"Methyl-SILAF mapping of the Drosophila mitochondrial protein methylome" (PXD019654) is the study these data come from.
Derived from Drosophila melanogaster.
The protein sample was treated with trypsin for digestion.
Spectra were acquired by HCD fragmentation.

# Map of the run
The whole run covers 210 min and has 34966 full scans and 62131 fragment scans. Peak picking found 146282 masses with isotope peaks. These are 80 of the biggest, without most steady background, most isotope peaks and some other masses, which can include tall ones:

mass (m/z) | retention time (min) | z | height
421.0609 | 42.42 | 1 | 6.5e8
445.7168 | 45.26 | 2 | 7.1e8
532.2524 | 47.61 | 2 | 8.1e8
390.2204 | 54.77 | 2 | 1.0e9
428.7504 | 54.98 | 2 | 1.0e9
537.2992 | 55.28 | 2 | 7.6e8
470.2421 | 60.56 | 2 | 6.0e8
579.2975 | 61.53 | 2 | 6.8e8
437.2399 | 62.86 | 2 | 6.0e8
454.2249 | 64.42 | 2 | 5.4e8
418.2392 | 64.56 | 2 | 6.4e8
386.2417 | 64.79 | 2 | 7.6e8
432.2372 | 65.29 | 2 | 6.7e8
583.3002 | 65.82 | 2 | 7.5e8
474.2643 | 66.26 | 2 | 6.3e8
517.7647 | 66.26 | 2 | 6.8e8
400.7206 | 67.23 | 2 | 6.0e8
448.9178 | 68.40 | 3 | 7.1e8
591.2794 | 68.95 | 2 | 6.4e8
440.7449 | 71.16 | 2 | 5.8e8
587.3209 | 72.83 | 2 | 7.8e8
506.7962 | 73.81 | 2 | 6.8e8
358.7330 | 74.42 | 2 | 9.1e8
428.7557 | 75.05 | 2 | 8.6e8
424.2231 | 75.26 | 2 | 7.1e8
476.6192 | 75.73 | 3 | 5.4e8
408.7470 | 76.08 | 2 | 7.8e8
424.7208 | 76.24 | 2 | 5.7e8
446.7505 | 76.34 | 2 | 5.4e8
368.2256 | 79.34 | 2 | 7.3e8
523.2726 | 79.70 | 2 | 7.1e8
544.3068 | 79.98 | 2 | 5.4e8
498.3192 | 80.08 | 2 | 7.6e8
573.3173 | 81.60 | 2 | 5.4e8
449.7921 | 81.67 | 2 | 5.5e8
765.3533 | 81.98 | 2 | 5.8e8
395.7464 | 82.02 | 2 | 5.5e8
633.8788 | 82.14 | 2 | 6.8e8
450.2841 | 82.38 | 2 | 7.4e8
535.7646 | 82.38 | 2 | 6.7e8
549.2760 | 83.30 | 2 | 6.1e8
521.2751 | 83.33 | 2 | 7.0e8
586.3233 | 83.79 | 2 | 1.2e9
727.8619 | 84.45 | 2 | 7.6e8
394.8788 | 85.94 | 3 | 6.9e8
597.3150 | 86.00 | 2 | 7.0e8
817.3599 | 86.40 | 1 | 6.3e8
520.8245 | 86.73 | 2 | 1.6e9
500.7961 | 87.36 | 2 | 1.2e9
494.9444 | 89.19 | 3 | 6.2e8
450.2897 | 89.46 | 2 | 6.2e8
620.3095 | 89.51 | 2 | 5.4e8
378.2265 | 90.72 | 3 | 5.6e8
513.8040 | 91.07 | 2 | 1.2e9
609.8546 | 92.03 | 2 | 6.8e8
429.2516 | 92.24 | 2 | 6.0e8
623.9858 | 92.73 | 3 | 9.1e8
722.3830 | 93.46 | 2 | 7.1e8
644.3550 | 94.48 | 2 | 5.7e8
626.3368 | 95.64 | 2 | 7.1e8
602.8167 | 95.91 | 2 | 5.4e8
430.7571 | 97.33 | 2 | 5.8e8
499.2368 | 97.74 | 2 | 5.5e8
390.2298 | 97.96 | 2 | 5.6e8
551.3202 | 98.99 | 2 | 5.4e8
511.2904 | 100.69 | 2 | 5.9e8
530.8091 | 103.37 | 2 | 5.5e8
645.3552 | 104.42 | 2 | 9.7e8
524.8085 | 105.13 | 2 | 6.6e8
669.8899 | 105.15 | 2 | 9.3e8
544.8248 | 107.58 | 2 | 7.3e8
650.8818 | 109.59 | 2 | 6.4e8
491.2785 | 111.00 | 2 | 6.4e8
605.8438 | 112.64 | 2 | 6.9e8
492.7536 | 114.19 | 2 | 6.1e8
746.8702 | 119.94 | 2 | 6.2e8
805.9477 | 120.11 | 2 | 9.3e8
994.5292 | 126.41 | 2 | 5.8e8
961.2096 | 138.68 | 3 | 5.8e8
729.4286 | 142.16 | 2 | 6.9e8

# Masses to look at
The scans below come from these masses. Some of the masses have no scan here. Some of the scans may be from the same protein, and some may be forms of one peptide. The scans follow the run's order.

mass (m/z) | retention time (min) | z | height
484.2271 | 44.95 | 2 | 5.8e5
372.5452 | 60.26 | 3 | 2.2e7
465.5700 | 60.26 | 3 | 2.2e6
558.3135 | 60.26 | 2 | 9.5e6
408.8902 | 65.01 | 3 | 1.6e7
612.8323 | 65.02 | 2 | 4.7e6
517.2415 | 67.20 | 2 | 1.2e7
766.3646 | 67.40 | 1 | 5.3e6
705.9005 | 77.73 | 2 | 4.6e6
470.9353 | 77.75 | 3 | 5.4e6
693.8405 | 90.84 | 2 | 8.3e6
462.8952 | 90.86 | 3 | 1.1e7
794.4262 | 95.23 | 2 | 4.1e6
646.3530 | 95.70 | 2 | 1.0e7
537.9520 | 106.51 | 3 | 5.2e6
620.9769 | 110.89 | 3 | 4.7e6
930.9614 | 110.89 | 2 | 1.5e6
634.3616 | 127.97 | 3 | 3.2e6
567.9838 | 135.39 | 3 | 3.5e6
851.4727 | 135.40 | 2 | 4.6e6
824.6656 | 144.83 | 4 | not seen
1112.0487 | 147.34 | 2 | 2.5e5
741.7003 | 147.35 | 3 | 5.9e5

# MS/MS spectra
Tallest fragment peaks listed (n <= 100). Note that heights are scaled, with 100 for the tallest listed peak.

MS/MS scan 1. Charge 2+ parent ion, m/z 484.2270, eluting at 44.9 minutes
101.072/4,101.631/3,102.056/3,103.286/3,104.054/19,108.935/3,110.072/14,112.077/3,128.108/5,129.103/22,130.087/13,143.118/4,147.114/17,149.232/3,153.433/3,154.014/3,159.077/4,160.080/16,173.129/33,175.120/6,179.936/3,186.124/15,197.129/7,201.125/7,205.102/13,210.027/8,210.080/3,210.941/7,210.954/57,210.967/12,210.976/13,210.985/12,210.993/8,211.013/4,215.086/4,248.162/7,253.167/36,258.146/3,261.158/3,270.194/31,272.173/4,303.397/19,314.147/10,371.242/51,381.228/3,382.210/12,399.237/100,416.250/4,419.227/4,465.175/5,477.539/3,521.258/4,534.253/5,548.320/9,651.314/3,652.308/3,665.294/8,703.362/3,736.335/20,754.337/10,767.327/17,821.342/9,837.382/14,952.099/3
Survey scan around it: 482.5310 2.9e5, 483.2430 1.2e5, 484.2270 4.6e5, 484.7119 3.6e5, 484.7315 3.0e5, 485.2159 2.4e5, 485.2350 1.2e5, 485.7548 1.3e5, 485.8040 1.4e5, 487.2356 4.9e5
Top candidate: TVDMASDTK - 0.80 or something else - 0.20
Assignments:
104.05 → imm(M)
129.10 → y1-H2O
130.09 → y1-NH3
147.11 → y1
173.13 → a2
201.13 → b2
248.16 → y2
521.26 → y5
652.31 → y6
767.33 → y7
821.34 → b8

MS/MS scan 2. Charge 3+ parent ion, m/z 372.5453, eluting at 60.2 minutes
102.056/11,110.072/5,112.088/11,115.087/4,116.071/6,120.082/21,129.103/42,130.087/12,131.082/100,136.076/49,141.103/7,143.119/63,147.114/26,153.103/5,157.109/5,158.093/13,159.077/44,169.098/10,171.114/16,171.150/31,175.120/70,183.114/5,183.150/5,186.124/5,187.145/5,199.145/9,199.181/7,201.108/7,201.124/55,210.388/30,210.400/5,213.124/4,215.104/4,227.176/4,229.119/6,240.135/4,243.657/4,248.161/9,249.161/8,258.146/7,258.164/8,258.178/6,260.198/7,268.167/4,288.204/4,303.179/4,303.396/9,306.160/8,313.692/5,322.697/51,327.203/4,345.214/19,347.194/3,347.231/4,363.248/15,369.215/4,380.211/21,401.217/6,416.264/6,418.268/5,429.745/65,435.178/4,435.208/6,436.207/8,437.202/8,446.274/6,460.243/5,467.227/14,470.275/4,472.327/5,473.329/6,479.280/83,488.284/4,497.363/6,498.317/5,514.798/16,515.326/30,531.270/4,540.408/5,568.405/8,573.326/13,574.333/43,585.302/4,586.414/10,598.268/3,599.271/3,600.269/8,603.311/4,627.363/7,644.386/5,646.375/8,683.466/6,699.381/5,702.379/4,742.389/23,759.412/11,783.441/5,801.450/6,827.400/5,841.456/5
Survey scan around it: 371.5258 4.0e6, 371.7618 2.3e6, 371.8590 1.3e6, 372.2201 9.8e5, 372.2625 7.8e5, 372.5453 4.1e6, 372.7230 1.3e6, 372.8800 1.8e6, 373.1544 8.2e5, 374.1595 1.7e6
Top candidate: SAVVDEAIRR - 0.99
Assignments:
102.06 → imm(E)
112.09 → imm(R-NH3)
131.08 → a2
157.11 → y1-H2O
158.09 → y1-NH3
159.08 → b2
175.12 → y1
240.14 → b3-H2O
258.15 → b3
258.18 → y4++
313.69 → y5-H2O++
322.70 → y5++
380.21 → y6++
429.75 → y7++
470.28 → y8-H2O++
479.28 → y8++
498.32 → y4-NH3
514.80 → y9++
627.36 → y5-NH3
644.39 → y5
742.39 → y6-NH3
759.41 → y6
841.46 → y7-NH3

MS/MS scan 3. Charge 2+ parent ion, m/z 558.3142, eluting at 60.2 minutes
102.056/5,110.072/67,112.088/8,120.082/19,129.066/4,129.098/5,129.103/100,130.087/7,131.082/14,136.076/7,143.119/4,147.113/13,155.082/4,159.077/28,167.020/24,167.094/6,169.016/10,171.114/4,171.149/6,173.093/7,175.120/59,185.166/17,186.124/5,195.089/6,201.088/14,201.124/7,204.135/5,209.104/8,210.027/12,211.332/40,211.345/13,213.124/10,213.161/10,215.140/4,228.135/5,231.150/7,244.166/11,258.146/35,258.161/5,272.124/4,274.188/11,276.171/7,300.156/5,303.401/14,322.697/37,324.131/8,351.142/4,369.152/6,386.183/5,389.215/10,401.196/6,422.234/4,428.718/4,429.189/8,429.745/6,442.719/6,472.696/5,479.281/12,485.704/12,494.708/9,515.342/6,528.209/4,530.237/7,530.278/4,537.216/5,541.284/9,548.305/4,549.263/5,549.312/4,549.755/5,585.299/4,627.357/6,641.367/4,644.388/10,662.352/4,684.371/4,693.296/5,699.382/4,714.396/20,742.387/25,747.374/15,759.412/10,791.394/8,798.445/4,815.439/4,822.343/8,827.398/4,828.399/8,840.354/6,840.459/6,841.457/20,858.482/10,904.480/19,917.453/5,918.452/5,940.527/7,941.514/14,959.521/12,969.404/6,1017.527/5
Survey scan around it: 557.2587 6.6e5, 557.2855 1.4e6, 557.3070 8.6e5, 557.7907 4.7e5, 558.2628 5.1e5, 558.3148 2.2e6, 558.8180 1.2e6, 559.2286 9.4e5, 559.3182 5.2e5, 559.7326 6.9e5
Same neutral mass as scan 2, in a different charge state and at about the same time. Recurring here: scan 2's b2, b3, y1, y5, y5++, y6, y7++ and y8++.
Top candidate: SAVVDEAIRR - 0.99
Assignments:
102.06 → imm(E)
112.09 → imm(R-NH3)
131.08 → a2
159.08 → b2
175.12 → y1
258.15 → b3
322.70 → y5++
429.75 → y7++
479.28 → y8++
515.34 → y4
549.31 → prec-H2O++
627.36 → y5-NH3
644.39 → y5
742.39 → y6-NH3
759.41 → y6
841.46 → y7-NH3
858.48 → y7
940.53 → y8-NH3
941.51 → b9

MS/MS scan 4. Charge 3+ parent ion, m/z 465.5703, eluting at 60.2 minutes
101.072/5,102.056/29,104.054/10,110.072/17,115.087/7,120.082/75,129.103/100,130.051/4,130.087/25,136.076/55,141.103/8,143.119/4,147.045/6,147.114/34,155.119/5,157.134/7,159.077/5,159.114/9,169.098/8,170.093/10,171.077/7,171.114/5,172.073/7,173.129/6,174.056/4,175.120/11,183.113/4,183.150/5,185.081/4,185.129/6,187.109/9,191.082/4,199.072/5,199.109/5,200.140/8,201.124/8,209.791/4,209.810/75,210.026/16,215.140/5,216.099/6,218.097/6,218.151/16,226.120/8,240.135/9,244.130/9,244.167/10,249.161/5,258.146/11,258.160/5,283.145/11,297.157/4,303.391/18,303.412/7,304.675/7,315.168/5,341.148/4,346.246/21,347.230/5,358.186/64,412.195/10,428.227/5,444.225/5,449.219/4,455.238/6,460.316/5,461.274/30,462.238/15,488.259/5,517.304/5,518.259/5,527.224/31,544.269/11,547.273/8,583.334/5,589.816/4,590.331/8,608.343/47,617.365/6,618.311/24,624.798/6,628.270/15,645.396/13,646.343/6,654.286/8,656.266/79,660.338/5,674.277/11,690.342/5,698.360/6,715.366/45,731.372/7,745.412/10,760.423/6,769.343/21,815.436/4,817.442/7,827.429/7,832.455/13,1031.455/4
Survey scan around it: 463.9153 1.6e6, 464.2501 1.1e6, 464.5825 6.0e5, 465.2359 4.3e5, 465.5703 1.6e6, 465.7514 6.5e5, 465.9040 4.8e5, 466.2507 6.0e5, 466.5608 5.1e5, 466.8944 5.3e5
Top candidate: ESGRDELFDKAK - 0.99
Assignments:
102.06 → a1
120.08 → imm(F)
129.10 → y1-H2O
130.09 → y1-NH3
147.11 → y1
199.07 → b2-H2O
200.14 → y2-H2O
201.12 → y2-NH3
218.15 → y2
304.68 → y5++
315.17 → int. DKA
346.25 → y3
412.20 → b4-H2O
461.27 → y4
462.24 → int. FDKA
527.22 → b5-H2O
589.82 → y10++
590.33 → y5-H2O
608.34 → y5
624.80 → b11++
656.27 → b6-H2O
674.28 → b6
832.46 → y7-H2O
1031.46 → b9-H2O
Another precursor seems to contribute: NGDGQLSLK, charge 2, m/z 466.25; its peaks: b2 172.07, y3 347.23, y4 460.32, y6 645.40, y7 760.42, y8 817.44

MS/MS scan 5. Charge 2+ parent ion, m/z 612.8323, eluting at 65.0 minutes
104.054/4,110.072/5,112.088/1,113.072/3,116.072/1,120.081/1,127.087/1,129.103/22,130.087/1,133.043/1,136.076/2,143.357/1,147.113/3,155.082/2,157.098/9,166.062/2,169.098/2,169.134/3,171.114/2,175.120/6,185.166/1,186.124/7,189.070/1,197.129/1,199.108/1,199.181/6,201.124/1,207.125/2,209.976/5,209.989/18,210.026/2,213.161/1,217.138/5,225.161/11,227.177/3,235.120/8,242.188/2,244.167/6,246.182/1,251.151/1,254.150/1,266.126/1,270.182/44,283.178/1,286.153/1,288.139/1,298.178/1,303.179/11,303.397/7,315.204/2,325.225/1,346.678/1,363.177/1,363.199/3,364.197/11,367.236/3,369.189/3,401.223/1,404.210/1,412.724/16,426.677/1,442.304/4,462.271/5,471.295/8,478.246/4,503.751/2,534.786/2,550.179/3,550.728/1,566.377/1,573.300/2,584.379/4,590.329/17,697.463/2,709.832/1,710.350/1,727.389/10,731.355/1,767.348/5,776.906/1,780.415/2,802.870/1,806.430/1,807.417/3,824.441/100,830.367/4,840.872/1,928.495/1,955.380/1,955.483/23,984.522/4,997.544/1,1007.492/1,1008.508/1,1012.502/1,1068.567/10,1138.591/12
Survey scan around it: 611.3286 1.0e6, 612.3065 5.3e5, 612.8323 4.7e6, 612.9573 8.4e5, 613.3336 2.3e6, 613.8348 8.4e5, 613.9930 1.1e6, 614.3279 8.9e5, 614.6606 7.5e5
Top candidate: GVIMPHQVTSR - 0.99
Assignments:
104.05 → imm(M)
110.07 → imm(H)
112.09 → imm(R-NH3)
129.10 → a2
157.10 → b2
175.12 → y1
185.17 → int. VI-CO
201.12 → int. VT
207.13 → int. PH-CO
213.16 → int. VI
235.12 → int. PH
242.19 → a3
266.13 → int. HQ
270.18 → b3
363.18 → int. PHQ
363.20 → y3
364.20 → y6++
401.22 → b4
404.21 → y7-NH3++
412.72 → y7++
462.27 → y4
478.25 → y8++
534.79 → y9++
573.30 → y5-NH3
590.33 → y5
727.39 → y6
806.43 → y7-H2O
807.42 → y7-NH3
824.44 → y7
955.48 → y8
1068.57 → y9

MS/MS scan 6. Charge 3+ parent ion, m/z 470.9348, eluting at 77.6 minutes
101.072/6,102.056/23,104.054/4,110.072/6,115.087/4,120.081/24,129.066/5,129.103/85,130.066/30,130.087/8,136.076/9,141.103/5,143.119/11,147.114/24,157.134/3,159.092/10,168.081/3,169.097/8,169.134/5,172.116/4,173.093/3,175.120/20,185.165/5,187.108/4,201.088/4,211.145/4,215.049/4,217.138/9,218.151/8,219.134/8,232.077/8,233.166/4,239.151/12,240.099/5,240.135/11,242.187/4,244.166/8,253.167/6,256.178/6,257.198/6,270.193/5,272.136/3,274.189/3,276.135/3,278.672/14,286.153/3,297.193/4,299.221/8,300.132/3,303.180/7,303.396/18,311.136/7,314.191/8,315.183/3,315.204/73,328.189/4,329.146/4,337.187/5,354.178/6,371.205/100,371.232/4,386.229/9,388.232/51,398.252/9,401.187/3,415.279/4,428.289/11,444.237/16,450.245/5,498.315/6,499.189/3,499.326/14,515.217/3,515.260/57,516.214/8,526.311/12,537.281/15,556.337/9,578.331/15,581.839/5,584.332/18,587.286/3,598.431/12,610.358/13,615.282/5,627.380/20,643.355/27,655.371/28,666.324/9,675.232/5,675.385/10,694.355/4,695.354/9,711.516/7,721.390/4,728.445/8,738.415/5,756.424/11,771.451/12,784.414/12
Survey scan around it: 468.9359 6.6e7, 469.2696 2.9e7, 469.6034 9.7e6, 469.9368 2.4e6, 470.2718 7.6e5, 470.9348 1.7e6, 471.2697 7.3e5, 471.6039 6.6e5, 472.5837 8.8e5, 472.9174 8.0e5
Top candidate: LRQWAEQALPAK - 0.99
Assignments:
101.07 → imm(Q)
102.06 → imm(E)
129.10 → y1-H2O
130.09 → y1-NH3
147.11 → y1
159.09 → imm(W)
218.15 → y2
253.17 → b2-NH3
270.19 → b2
297.19 → y3-H2O
311.14 → int. AEQ-H2O
315.20 → y3
328.19 → b5++
329.15 → int. AEQ
398.25 → b3
428.29 → y4
499.33 → y5
556.34 → a4
584.33 → b4
610.36 → y6-NH3
627.38 → y6
655.37 → b5
738.42 → y7-H2O
756.42 → y7
784.41 → b6

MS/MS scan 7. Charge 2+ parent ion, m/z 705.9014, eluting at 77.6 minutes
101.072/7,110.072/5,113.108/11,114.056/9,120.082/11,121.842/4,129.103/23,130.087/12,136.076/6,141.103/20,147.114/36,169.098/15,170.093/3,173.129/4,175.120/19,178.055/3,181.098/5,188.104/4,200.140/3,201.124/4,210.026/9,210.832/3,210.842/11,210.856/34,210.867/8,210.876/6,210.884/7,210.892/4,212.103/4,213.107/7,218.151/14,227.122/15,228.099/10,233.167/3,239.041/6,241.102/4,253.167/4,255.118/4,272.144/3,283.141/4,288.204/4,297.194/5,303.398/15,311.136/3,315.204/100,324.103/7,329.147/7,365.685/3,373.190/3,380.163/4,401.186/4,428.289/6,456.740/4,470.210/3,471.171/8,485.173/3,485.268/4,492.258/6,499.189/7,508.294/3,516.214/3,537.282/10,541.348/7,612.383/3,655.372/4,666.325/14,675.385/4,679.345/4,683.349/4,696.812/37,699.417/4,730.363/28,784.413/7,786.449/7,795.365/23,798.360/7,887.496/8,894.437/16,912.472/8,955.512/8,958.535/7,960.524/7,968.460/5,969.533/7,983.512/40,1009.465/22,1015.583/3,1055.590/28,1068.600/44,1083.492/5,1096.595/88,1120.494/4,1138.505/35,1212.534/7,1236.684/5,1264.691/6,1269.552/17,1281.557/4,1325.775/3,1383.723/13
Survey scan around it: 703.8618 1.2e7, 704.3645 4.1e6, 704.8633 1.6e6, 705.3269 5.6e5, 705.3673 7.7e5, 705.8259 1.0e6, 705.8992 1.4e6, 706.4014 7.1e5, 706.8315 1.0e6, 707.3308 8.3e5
Same neutral mass as scan 6, at another charge and at about the same time. Recurring here: that scan's b5, b6, y1, y2, y3 and y4.
Top candidate: LRQWAEQALPAK - 0.99
Assignments:
101.07 → imm(Q)
129.10 → y1-H2O
130.09 → y1-NH3
147.11 → y1
200.14 → y2-H2O
201.12 → y2-NH3
218.15 → y2
253.17 → b2-NH3
297.19 → y3-H2O
311.14 → int. AEQ-H2O
315.20 → y3
329.15 → int. AEQ
428.29 → y4
456.74 → b7++
492.26 → b8++
655.37 → b5
784.41 → b6
912.47 → b7
955.51 → a8
983.51 → b8
1068.60 → a9
1096.60 → b9
1236.68 → a11
1264.69 → b11

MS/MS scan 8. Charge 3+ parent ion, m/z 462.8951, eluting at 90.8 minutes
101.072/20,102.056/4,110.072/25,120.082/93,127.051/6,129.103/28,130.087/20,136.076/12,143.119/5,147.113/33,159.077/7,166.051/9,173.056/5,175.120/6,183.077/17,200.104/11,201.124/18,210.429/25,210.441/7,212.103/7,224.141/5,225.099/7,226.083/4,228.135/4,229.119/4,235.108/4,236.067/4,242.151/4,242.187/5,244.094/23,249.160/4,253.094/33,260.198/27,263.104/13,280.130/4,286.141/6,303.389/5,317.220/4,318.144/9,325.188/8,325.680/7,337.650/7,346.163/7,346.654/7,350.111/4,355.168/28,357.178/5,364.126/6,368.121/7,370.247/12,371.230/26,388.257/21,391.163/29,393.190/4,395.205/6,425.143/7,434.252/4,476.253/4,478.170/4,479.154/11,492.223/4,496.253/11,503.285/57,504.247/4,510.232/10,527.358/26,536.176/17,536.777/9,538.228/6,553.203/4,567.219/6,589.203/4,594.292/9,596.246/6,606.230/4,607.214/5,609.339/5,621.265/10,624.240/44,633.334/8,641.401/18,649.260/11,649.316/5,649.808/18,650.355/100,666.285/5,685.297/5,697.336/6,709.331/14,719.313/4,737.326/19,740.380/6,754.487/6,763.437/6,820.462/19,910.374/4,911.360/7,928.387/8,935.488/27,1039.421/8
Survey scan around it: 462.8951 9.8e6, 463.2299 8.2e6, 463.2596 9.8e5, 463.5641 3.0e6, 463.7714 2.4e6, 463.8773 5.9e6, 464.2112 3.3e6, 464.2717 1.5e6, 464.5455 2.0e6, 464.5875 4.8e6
Top candidate: AQDHDGIFDQLK - 0.99
Assignments:
101.07 → imm(Q)
110.07 → imm(H)
120.08 → imm(F)
129.10 → y1-H2O
130.09 → y1-NH3
147.11 → y1
173.06 → int. DG
183.08 → b2-NH3
200.10 → b2
225.10 → int. DH-CO
235.11 → int. FD-CO
242.15 → int. QL
242.19 → y2-H2O
244.09 → int. QD
253.09 → int. DH
260.20 → y2
263.10 → int. FD
286.14 → int. DGI
325.68 → y5++
357.18 → int. DQL
368.12 → int. DHD
370.25 → y3-H2O
371.23 → y3-NH3
388.26 → y3
391.16 → int. FDQ
425.14 → int. DHDG
503.29 → y4
504.25 → int. IFDQ
536.78 → y9++
567.22 → b5
594.29 → y10++
596.25 → a6
606.23 → b6-H2O
607.21 → b6-NH3
624.24 → b6
649.32 → y11-H2O++
649.81 → y11-NH3++
650.36 → y5
709.33 → a7
719.31 → b7-H2O
737.33 → b7
763.44 → y6
820.46 → y7
935.49 → y8

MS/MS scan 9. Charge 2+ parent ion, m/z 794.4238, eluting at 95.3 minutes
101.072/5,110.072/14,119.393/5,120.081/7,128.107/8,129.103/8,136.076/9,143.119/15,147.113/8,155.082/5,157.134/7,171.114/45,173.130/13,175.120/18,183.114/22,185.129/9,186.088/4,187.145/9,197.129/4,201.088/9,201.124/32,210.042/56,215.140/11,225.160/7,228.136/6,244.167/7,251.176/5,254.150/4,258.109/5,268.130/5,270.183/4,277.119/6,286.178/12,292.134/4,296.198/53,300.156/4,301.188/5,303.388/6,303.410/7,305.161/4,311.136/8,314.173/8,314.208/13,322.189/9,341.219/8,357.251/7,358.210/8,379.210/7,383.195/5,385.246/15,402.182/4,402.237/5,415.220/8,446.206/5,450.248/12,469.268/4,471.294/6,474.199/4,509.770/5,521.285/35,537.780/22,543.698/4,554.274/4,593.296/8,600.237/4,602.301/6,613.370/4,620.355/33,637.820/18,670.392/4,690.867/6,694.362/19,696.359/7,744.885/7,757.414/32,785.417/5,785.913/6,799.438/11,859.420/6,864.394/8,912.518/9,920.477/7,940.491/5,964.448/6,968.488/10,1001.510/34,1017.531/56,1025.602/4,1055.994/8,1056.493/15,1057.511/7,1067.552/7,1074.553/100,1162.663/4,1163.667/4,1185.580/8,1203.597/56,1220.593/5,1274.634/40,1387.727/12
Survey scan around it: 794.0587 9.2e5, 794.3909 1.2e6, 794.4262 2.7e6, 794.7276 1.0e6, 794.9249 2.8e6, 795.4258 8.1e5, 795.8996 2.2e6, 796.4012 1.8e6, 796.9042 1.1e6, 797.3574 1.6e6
Top candidate: VTLAEGPYHVAQFR - 0.99
Assignments:
101.07 → imm(Q)
110.07 → imm(H)
120.08 → imm(F)
136.08 → imm(Y)
143.12 → int. VA-CO
155.08 → int. GP
157.13 → int. LA-CO
171.11 → int. VA
173.13 → a2
175.12 → y1
183.11 → b2-H2O
185.13 → int. LA
187.15 → int. TL-CO
197.13 → int. TL-H2O
201.09 → int. AE
201.12 → b2
215.14 → int. TL
258.11 → int. AEG
286.18 → int. TLA
296.20 → b3-H2O
305.16 → y2-NH3
314.17 → int. LAE
314.21 → b3
322.19 → y2
357.25 → a4
385.25 → b4
415.22 → int. TLAE
450.25 → y3
521.29 → y4
537.78 → y9++
593.30 → y10-H2O++
602.30 → y10++
620.36 → y5
637.82 → y11++
694.36 → y12++
744.89 → y13++
757.41 → y6
785.42 → prec-H2O++
785.91 → prec-NH3++
920.48 → y7
940.49 → a9
968.49 → b9
1017.53 → y8
1067.55 → b10
1074.55 → y9
1185.58 → y10-H2O
1203.60 → y10
1274.63 → y11
1387.73 → y12

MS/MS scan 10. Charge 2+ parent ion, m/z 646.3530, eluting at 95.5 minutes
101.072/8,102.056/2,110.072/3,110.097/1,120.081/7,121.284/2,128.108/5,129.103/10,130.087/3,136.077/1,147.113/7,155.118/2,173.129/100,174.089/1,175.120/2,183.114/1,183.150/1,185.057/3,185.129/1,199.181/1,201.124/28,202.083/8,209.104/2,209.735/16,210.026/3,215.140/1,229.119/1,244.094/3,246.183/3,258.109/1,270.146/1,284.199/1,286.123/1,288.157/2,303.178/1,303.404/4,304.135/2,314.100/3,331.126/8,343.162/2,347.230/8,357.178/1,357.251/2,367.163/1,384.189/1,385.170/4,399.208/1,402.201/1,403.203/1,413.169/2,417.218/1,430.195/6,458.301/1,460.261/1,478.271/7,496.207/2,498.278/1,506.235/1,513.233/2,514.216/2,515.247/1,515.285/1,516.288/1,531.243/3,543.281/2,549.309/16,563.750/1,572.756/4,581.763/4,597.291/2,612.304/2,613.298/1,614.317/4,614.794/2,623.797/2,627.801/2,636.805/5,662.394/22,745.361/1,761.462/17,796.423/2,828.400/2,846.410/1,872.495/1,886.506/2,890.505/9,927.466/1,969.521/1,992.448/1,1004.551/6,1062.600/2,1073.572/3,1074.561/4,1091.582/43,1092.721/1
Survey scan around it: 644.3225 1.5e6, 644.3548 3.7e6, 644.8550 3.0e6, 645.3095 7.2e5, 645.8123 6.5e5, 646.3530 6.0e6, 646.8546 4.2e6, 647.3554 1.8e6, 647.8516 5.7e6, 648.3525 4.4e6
Top candidate: TVSNEVIAMTVK - 0.99
Assignments:
102.06 → imm(E)
129.10 → y1-H2O
130.09 → y1-NH3
147.11 → y1
173.13 → a2
174.09 → int. SN-CO
183.11 → b2-H2O
185.13 → int. IA
201.12 → b2
202.08 → int. SN
229.12 → int. EV
244.09 → int. NE
246.18 → y2
270.15 → b3-H2O
284.20 → int. VIA
286.12 → int. AMT-H2O
288.16 → b3
304.14 → int. AMT
331.13 → int. SNE
343.16 → int. NEV
347.23 → y3
384.19 → b4-H2O
385.17 → b4-NH3
402.20 → b4
403.20 → int. AMTV
417.22 → int. IAMT
430.20 → int. VSNE
460.26 → y4-H2O
478.27 → y4
513.23 → b5-H2O
514.22 → b5-NH3
531.24 → b5
549.31 → y5
612.30 → b6-H2O
662.39 → y6
761.46 → y7
796.42 → b8-H2O
872.50 → y8-H2O
890.51 → y8
927.47 → b9-H2O
1004.55 → y9
1073.57 → y10-H2O
1074.56 → y10-NH3
1091.58 → y10

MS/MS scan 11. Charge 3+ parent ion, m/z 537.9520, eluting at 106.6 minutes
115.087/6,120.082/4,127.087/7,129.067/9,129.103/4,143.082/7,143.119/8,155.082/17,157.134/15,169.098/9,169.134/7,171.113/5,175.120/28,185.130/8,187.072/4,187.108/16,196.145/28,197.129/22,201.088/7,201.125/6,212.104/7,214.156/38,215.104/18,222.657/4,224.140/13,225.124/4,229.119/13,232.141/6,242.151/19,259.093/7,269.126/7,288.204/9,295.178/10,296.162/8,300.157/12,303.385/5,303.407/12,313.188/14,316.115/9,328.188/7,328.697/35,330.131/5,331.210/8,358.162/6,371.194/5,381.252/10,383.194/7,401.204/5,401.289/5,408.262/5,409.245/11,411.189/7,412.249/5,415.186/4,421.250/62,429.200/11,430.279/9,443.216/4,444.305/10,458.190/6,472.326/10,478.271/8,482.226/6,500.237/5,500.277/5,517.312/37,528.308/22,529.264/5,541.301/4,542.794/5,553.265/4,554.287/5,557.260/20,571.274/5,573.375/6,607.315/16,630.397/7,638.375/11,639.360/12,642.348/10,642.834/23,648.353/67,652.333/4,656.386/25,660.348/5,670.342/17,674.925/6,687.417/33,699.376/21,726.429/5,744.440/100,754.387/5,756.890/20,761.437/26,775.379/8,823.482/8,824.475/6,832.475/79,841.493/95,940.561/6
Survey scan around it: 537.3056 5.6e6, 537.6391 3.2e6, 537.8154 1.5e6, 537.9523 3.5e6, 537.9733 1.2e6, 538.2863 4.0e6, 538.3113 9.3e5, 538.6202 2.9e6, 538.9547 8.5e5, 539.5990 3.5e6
Top candidate: VDLAEELADPDRIR - 0.99
Assignments:
175.12 → y1
187.11 → a2
215.10 → b2
222.66 → y3++
288.20 → y2
328.19 → b3
328.70 → y5++
444.31 → y3
478.27 → y8++
542.79 → y9++
607.32 → y10++
638.38 → y5-H2O
639.36 → y5-NH3
642.83 → y11++
656.39 → y5
699.38 → y12++
754.39 → y6-NH3
756.89 → y13++

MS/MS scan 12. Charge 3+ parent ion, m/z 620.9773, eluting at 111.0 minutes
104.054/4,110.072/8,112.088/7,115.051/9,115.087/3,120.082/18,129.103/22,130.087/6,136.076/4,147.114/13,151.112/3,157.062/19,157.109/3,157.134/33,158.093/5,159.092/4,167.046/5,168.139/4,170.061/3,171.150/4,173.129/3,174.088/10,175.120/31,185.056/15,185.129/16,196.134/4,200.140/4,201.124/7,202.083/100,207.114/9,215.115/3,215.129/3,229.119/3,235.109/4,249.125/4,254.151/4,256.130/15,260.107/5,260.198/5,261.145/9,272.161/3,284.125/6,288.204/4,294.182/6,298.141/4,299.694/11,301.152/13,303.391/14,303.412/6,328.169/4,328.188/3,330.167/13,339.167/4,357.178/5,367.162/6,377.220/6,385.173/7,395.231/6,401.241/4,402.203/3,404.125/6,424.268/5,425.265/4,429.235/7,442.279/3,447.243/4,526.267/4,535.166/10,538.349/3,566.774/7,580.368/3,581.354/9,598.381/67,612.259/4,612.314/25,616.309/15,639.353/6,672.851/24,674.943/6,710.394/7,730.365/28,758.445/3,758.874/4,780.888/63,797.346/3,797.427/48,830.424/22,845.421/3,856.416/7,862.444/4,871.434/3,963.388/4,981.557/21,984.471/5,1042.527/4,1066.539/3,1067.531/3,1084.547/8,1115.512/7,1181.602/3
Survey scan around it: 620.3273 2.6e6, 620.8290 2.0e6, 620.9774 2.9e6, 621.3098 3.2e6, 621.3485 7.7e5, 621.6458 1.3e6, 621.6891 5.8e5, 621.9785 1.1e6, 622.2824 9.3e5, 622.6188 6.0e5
Top candidate: SNVTDLVMQC(cam)DPLGRR - 0.99
Assignments:
104.05 → imm(M)
112.09 → imm(R-NH3)
157.11 → y1-H2O
158.09 → y1-NH3
173.13 → int. VT-CO
174.09 → a2
175.12 → y1
185.06 → b2-NH3
201.12 → int. VT
202.08 → b2
229.12 → int. DL
260.11 → int. MQ
284.13 → b3-NH3
299.69 → y5++
301.15 → b3
328.19 → int. DLV
330.17 → int. TDL
385.17 → b4-NH3
402.20 → b4
404.13 → int. QC(cam)D
424.27 → int. PLGR
429.24 → int. VTDL
535.17 → int. MQC(cam)D
566.77 → y9++
581.35 → y5-NH3
598.38 → y5
616.31 → y10++
672.85 → y11++
730.37 → y12++
780.89 → y13++
830.42 → y14++
856.42 → y7-NH3
984.47 → y8-NH3
1115.51 → y9-NH3

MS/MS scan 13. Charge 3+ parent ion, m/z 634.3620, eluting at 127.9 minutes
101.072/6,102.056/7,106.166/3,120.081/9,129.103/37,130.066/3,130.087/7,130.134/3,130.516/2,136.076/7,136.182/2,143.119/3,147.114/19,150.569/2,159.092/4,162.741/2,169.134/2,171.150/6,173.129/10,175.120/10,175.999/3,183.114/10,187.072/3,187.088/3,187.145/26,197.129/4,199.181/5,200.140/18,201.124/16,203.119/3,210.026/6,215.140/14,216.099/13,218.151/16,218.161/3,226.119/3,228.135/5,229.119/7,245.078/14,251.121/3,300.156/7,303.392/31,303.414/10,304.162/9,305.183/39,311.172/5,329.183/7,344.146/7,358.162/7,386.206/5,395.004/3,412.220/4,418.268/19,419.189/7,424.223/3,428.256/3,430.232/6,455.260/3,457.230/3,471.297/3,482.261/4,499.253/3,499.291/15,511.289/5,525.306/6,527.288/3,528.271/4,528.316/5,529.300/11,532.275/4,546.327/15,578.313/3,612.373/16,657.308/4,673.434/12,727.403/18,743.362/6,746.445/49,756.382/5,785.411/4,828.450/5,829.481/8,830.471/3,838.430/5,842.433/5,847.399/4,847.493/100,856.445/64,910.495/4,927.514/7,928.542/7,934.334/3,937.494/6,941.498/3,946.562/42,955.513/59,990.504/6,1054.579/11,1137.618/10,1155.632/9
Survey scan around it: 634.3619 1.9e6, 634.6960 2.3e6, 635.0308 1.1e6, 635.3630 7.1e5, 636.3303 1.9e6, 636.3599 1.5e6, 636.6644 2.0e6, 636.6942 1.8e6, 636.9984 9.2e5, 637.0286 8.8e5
Top candidate: AKGEILDEVVTLSQISAK - 0.95
Assignments:
101.07 → imm(Q)
102.06 → imm(E)
129.10 → y1-H2O
130.09 → y1-NH3
147.11 → y1
183.11 → b2-NH3
187.07 → int. GE
187.15 → int. TL-CO
197.13 → int. TL-H2O
200.14 → b2
201.12 → y2-NH3
215.14 → int. TL
216.10 → int. SQ
218.15 → y2
229.12 → int. LD
245.08 → int. DE
300.16 → int. GEI
305.18 → y3
311.17 → int. LSQ-H2O
329.18 → int. LSQ
344.15 → int. DEV
358.16 → int. LDE
386.21 → b4
418.27 → y4
428.26 → int. KGEI
430.23 → int. TLSQ
457.23 → int. LDEV
471.30 → a5
482.26 → b5-NH3
499.29 → b5
528.32 → y5-H2O
529.30 → y5-NH3
546.33 → y5
612.37 → b6
727.40 → b7
746.45 → y7
828.45 → a8
829.48 → y8-H2O
830.47 → y8-NH3
838.43 → b8-H2O
847.49 → y8
856.45 → b8
927.51 → a9
946.56 → y9
955.51 → b9
1054.58 → b10
1137.62 → b11-H2O
1155.63 → b11

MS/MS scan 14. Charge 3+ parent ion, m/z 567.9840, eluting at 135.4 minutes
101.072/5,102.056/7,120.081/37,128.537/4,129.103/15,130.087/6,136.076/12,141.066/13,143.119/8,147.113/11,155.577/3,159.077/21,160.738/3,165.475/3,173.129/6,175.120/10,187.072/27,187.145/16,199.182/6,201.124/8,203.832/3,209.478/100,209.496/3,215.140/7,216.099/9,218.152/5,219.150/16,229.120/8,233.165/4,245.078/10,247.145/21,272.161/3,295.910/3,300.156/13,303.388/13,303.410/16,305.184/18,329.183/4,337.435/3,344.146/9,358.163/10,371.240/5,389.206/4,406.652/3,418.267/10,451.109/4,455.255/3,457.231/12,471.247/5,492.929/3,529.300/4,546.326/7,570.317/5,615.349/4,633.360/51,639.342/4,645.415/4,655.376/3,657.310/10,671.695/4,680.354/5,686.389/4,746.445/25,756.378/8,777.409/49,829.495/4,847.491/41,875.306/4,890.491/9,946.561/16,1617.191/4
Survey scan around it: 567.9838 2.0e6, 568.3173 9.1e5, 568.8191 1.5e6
Against scan 13, this peptide measures about 199.13 Da lighter. Recurring here: scan 13's y1, y2, y3, y4, y5, y7, y8 and y9. Moved by the same mass: scan 13's b4 to 187.07 (b2 here), b5 to 300.16 (b3 here), b8 to 657.31 (b6 here), b9 to 756.38 (b7 here).
Top candidate: GEILDEVVTLSQISAK - 0.99
Assignments:
101.07 → imm(Q)
102.06 → imm(E)
129.10 → y1-H2O
130.09 → y1-NH3
147.11 → y1
159.08 → a2
187.07 → b2
201.12 → y2-NH3
218.15 → y2
272.16 → a3
300.16 → b3
305.18 → y3
329.18 → int. LSQ
344.15 → int. DEV
358.16 → int. LDE
418.27 → y4
457.23 → int. LDEV
471.25 → int. EILD
529.30 → y5-NH3
546.33 → y5
615.35 → y6-H2O
633.36 → y6
657.31 → b6
746.45 → y7
756.38 → b7
847.49 → y8
946.56 → y9

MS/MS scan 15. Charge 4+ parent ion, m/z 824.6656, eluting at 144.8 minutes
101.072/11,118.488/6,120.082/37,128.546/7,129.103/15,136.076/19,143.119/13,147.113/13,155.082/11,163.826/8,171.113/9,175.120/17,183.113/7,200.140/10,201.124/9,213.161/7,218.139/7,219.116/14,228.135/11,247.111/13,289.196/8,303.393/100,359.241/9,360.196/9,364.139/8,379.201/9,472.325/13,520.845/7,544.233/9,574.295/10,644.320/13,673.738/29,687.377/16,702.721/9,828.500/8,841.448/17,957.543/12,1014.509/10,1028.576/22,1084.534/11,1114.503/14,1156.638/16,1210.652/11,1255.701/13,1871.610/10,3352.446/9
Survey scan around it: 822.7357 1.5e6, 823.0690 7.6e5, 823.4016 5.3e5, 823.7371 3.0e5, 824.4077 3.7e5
Top candidate: M(ox)VLVDLPGIISTMTVDMASDTKDSIHQMTK picked at isotope +2 - 0.90
Assignments:
101.07 → imm(Q)
129.10 → y1-H2O
147.11 → y1
183.11 → b2-CH4SO
219.12 → a2
247.11 → b2
360.20 → b3
379.20 → y3
574.30 → b5
644.32 → y5
687.38 → b6
841.45 → b8
1255.70 → b12

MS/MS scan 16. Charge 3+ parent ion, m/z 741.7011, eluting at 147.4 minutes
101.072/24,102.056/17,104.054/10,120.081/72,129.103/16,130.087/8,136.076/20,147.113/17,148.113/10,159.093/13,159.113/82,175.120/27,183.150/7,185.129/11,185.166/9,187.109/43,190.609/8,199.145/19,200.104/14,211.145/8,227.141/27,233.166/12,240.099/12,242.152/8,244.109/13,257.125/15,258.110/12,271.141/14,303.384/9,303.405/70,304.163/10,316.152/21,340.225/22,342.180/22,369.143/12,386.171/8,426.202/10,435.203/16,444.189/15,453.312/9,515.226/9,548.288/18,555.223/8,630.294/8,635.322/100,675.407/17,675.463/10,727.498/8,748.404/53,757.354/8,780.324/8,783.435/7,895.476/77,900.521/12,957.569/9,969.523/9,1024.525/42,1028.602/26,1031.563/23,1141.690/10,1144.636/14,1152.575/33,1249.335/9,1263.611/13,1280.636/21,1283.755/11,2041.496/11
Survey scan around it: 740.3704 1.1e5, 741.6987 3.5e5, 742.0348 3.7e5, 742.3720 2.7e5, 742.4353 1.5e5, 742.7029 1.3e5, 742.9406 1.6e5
Top candidate: SVEAGWEALQQEFISLMER - 0.99
Assignments:
101.07 → imm(Q)
102.06 → imm(E)
104.05 → imm(M)
120.08 → imm(F)
159.09 → imm(W)
159.11 → a2
175.12 → y1
185.13 → int. AL
187.11 → b2
240.10 → int. QE-H2O
242.15 → int. LQ
244.11 → int. GW
257.13 → int. QQ
258.11 → int. QE
304.16 → y2
316.15 → b3
386.17 → int. QQE
426.20 → b5-H2O
435.20 → y3
444.19 → int. EAGW
548.29 → y4
630.29 → b6
635.32 → y5
748.40 → y6
895.48 → y7
1024.53 → y8
1152.58 → y9
1263.61 → y10-NH3
1280.64 → y10

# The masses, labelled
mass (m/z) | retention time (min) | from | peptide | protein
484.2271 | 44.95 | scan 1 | TVDMASDTK (uncertain) | opa1-like-RA, if the peptide is right
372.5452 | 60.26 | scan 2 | SAVVDEAIRR | opa1-like-RA
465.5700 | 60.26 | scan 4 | ESGRDELFDKAK | opa1-like-RA
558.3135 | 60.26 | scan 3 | SAVVDEAIRR | opa1-like-RA
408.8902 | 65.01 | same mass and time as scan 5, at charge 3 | GVIMPHQVTSR | opa1-like-RA
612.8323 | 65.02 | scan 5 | GVIMPHQVTSR | opa1-like-RA
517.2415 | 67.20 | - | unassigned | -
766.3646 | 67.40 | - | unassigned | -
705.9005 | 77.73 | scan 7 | LRQWAEQALPAK | opa1-like-RA
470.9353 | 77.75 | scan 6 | LRQWAEQALPAK | opa1-like-RA
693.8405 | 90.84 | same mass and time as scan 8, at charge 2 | AQDHDGIFDQLK | opa1-like-RA
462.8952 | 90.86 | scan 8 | AQDHDGIFDQLK | opa1-like-RA
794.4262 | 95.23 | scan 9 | VTLAEGPYHVAQFR | opa1-like-RA
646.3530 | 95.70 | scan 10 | TVSNEVIAMTVK | opa1-like-RA
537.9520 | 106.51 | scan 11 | VDLAEELADPDRIR | opa1-like-RA
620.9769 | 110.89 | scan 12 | SNVTDLVMQC(cam)DPLGRR | opa1-like-RA
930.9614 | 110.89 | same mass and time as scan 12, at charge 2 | SNVTDLVMQC(cam)DPLGRR | opa1-like-RA
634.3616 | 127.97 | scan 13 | AKGEILDEVVTLSQISAK | opa1-like-RA
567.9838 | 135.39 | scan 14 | GEILDEVVTLSQISAK | opa1-like-RA
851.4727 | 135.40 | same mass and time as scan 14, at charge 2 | GEILDEVVTLSQISAK | opa1-like-RA
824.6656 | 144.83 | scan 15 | M(ox)VLVDLPGIISTMTVDMASDTKDSIHQMTK picked at isotope +2 | opa1-like-RA
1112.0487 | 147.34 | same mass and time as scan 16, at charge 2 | SVEAGWEALQQEFISLMER | opa1-like-RA
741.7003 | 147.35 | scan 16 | SVEAGWEALQQEFISLMER | opa1-like-RA

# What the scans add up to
- Scans 2, 3, 4, 5, 6, 7, 8, 9, 10, 11, 12, 13, 14, 15 and 16: 13 peptides of Dynamin-like GTPase OPA1, mitochondrial (opa1-like-RA, E8NH94). These scans cover residues 340-353, 387-398, 405-434, 457-472, 480-493, 543-553, 598-625, 665-695 and 699-720 of its 969 residues. Scan 1 may belong here too.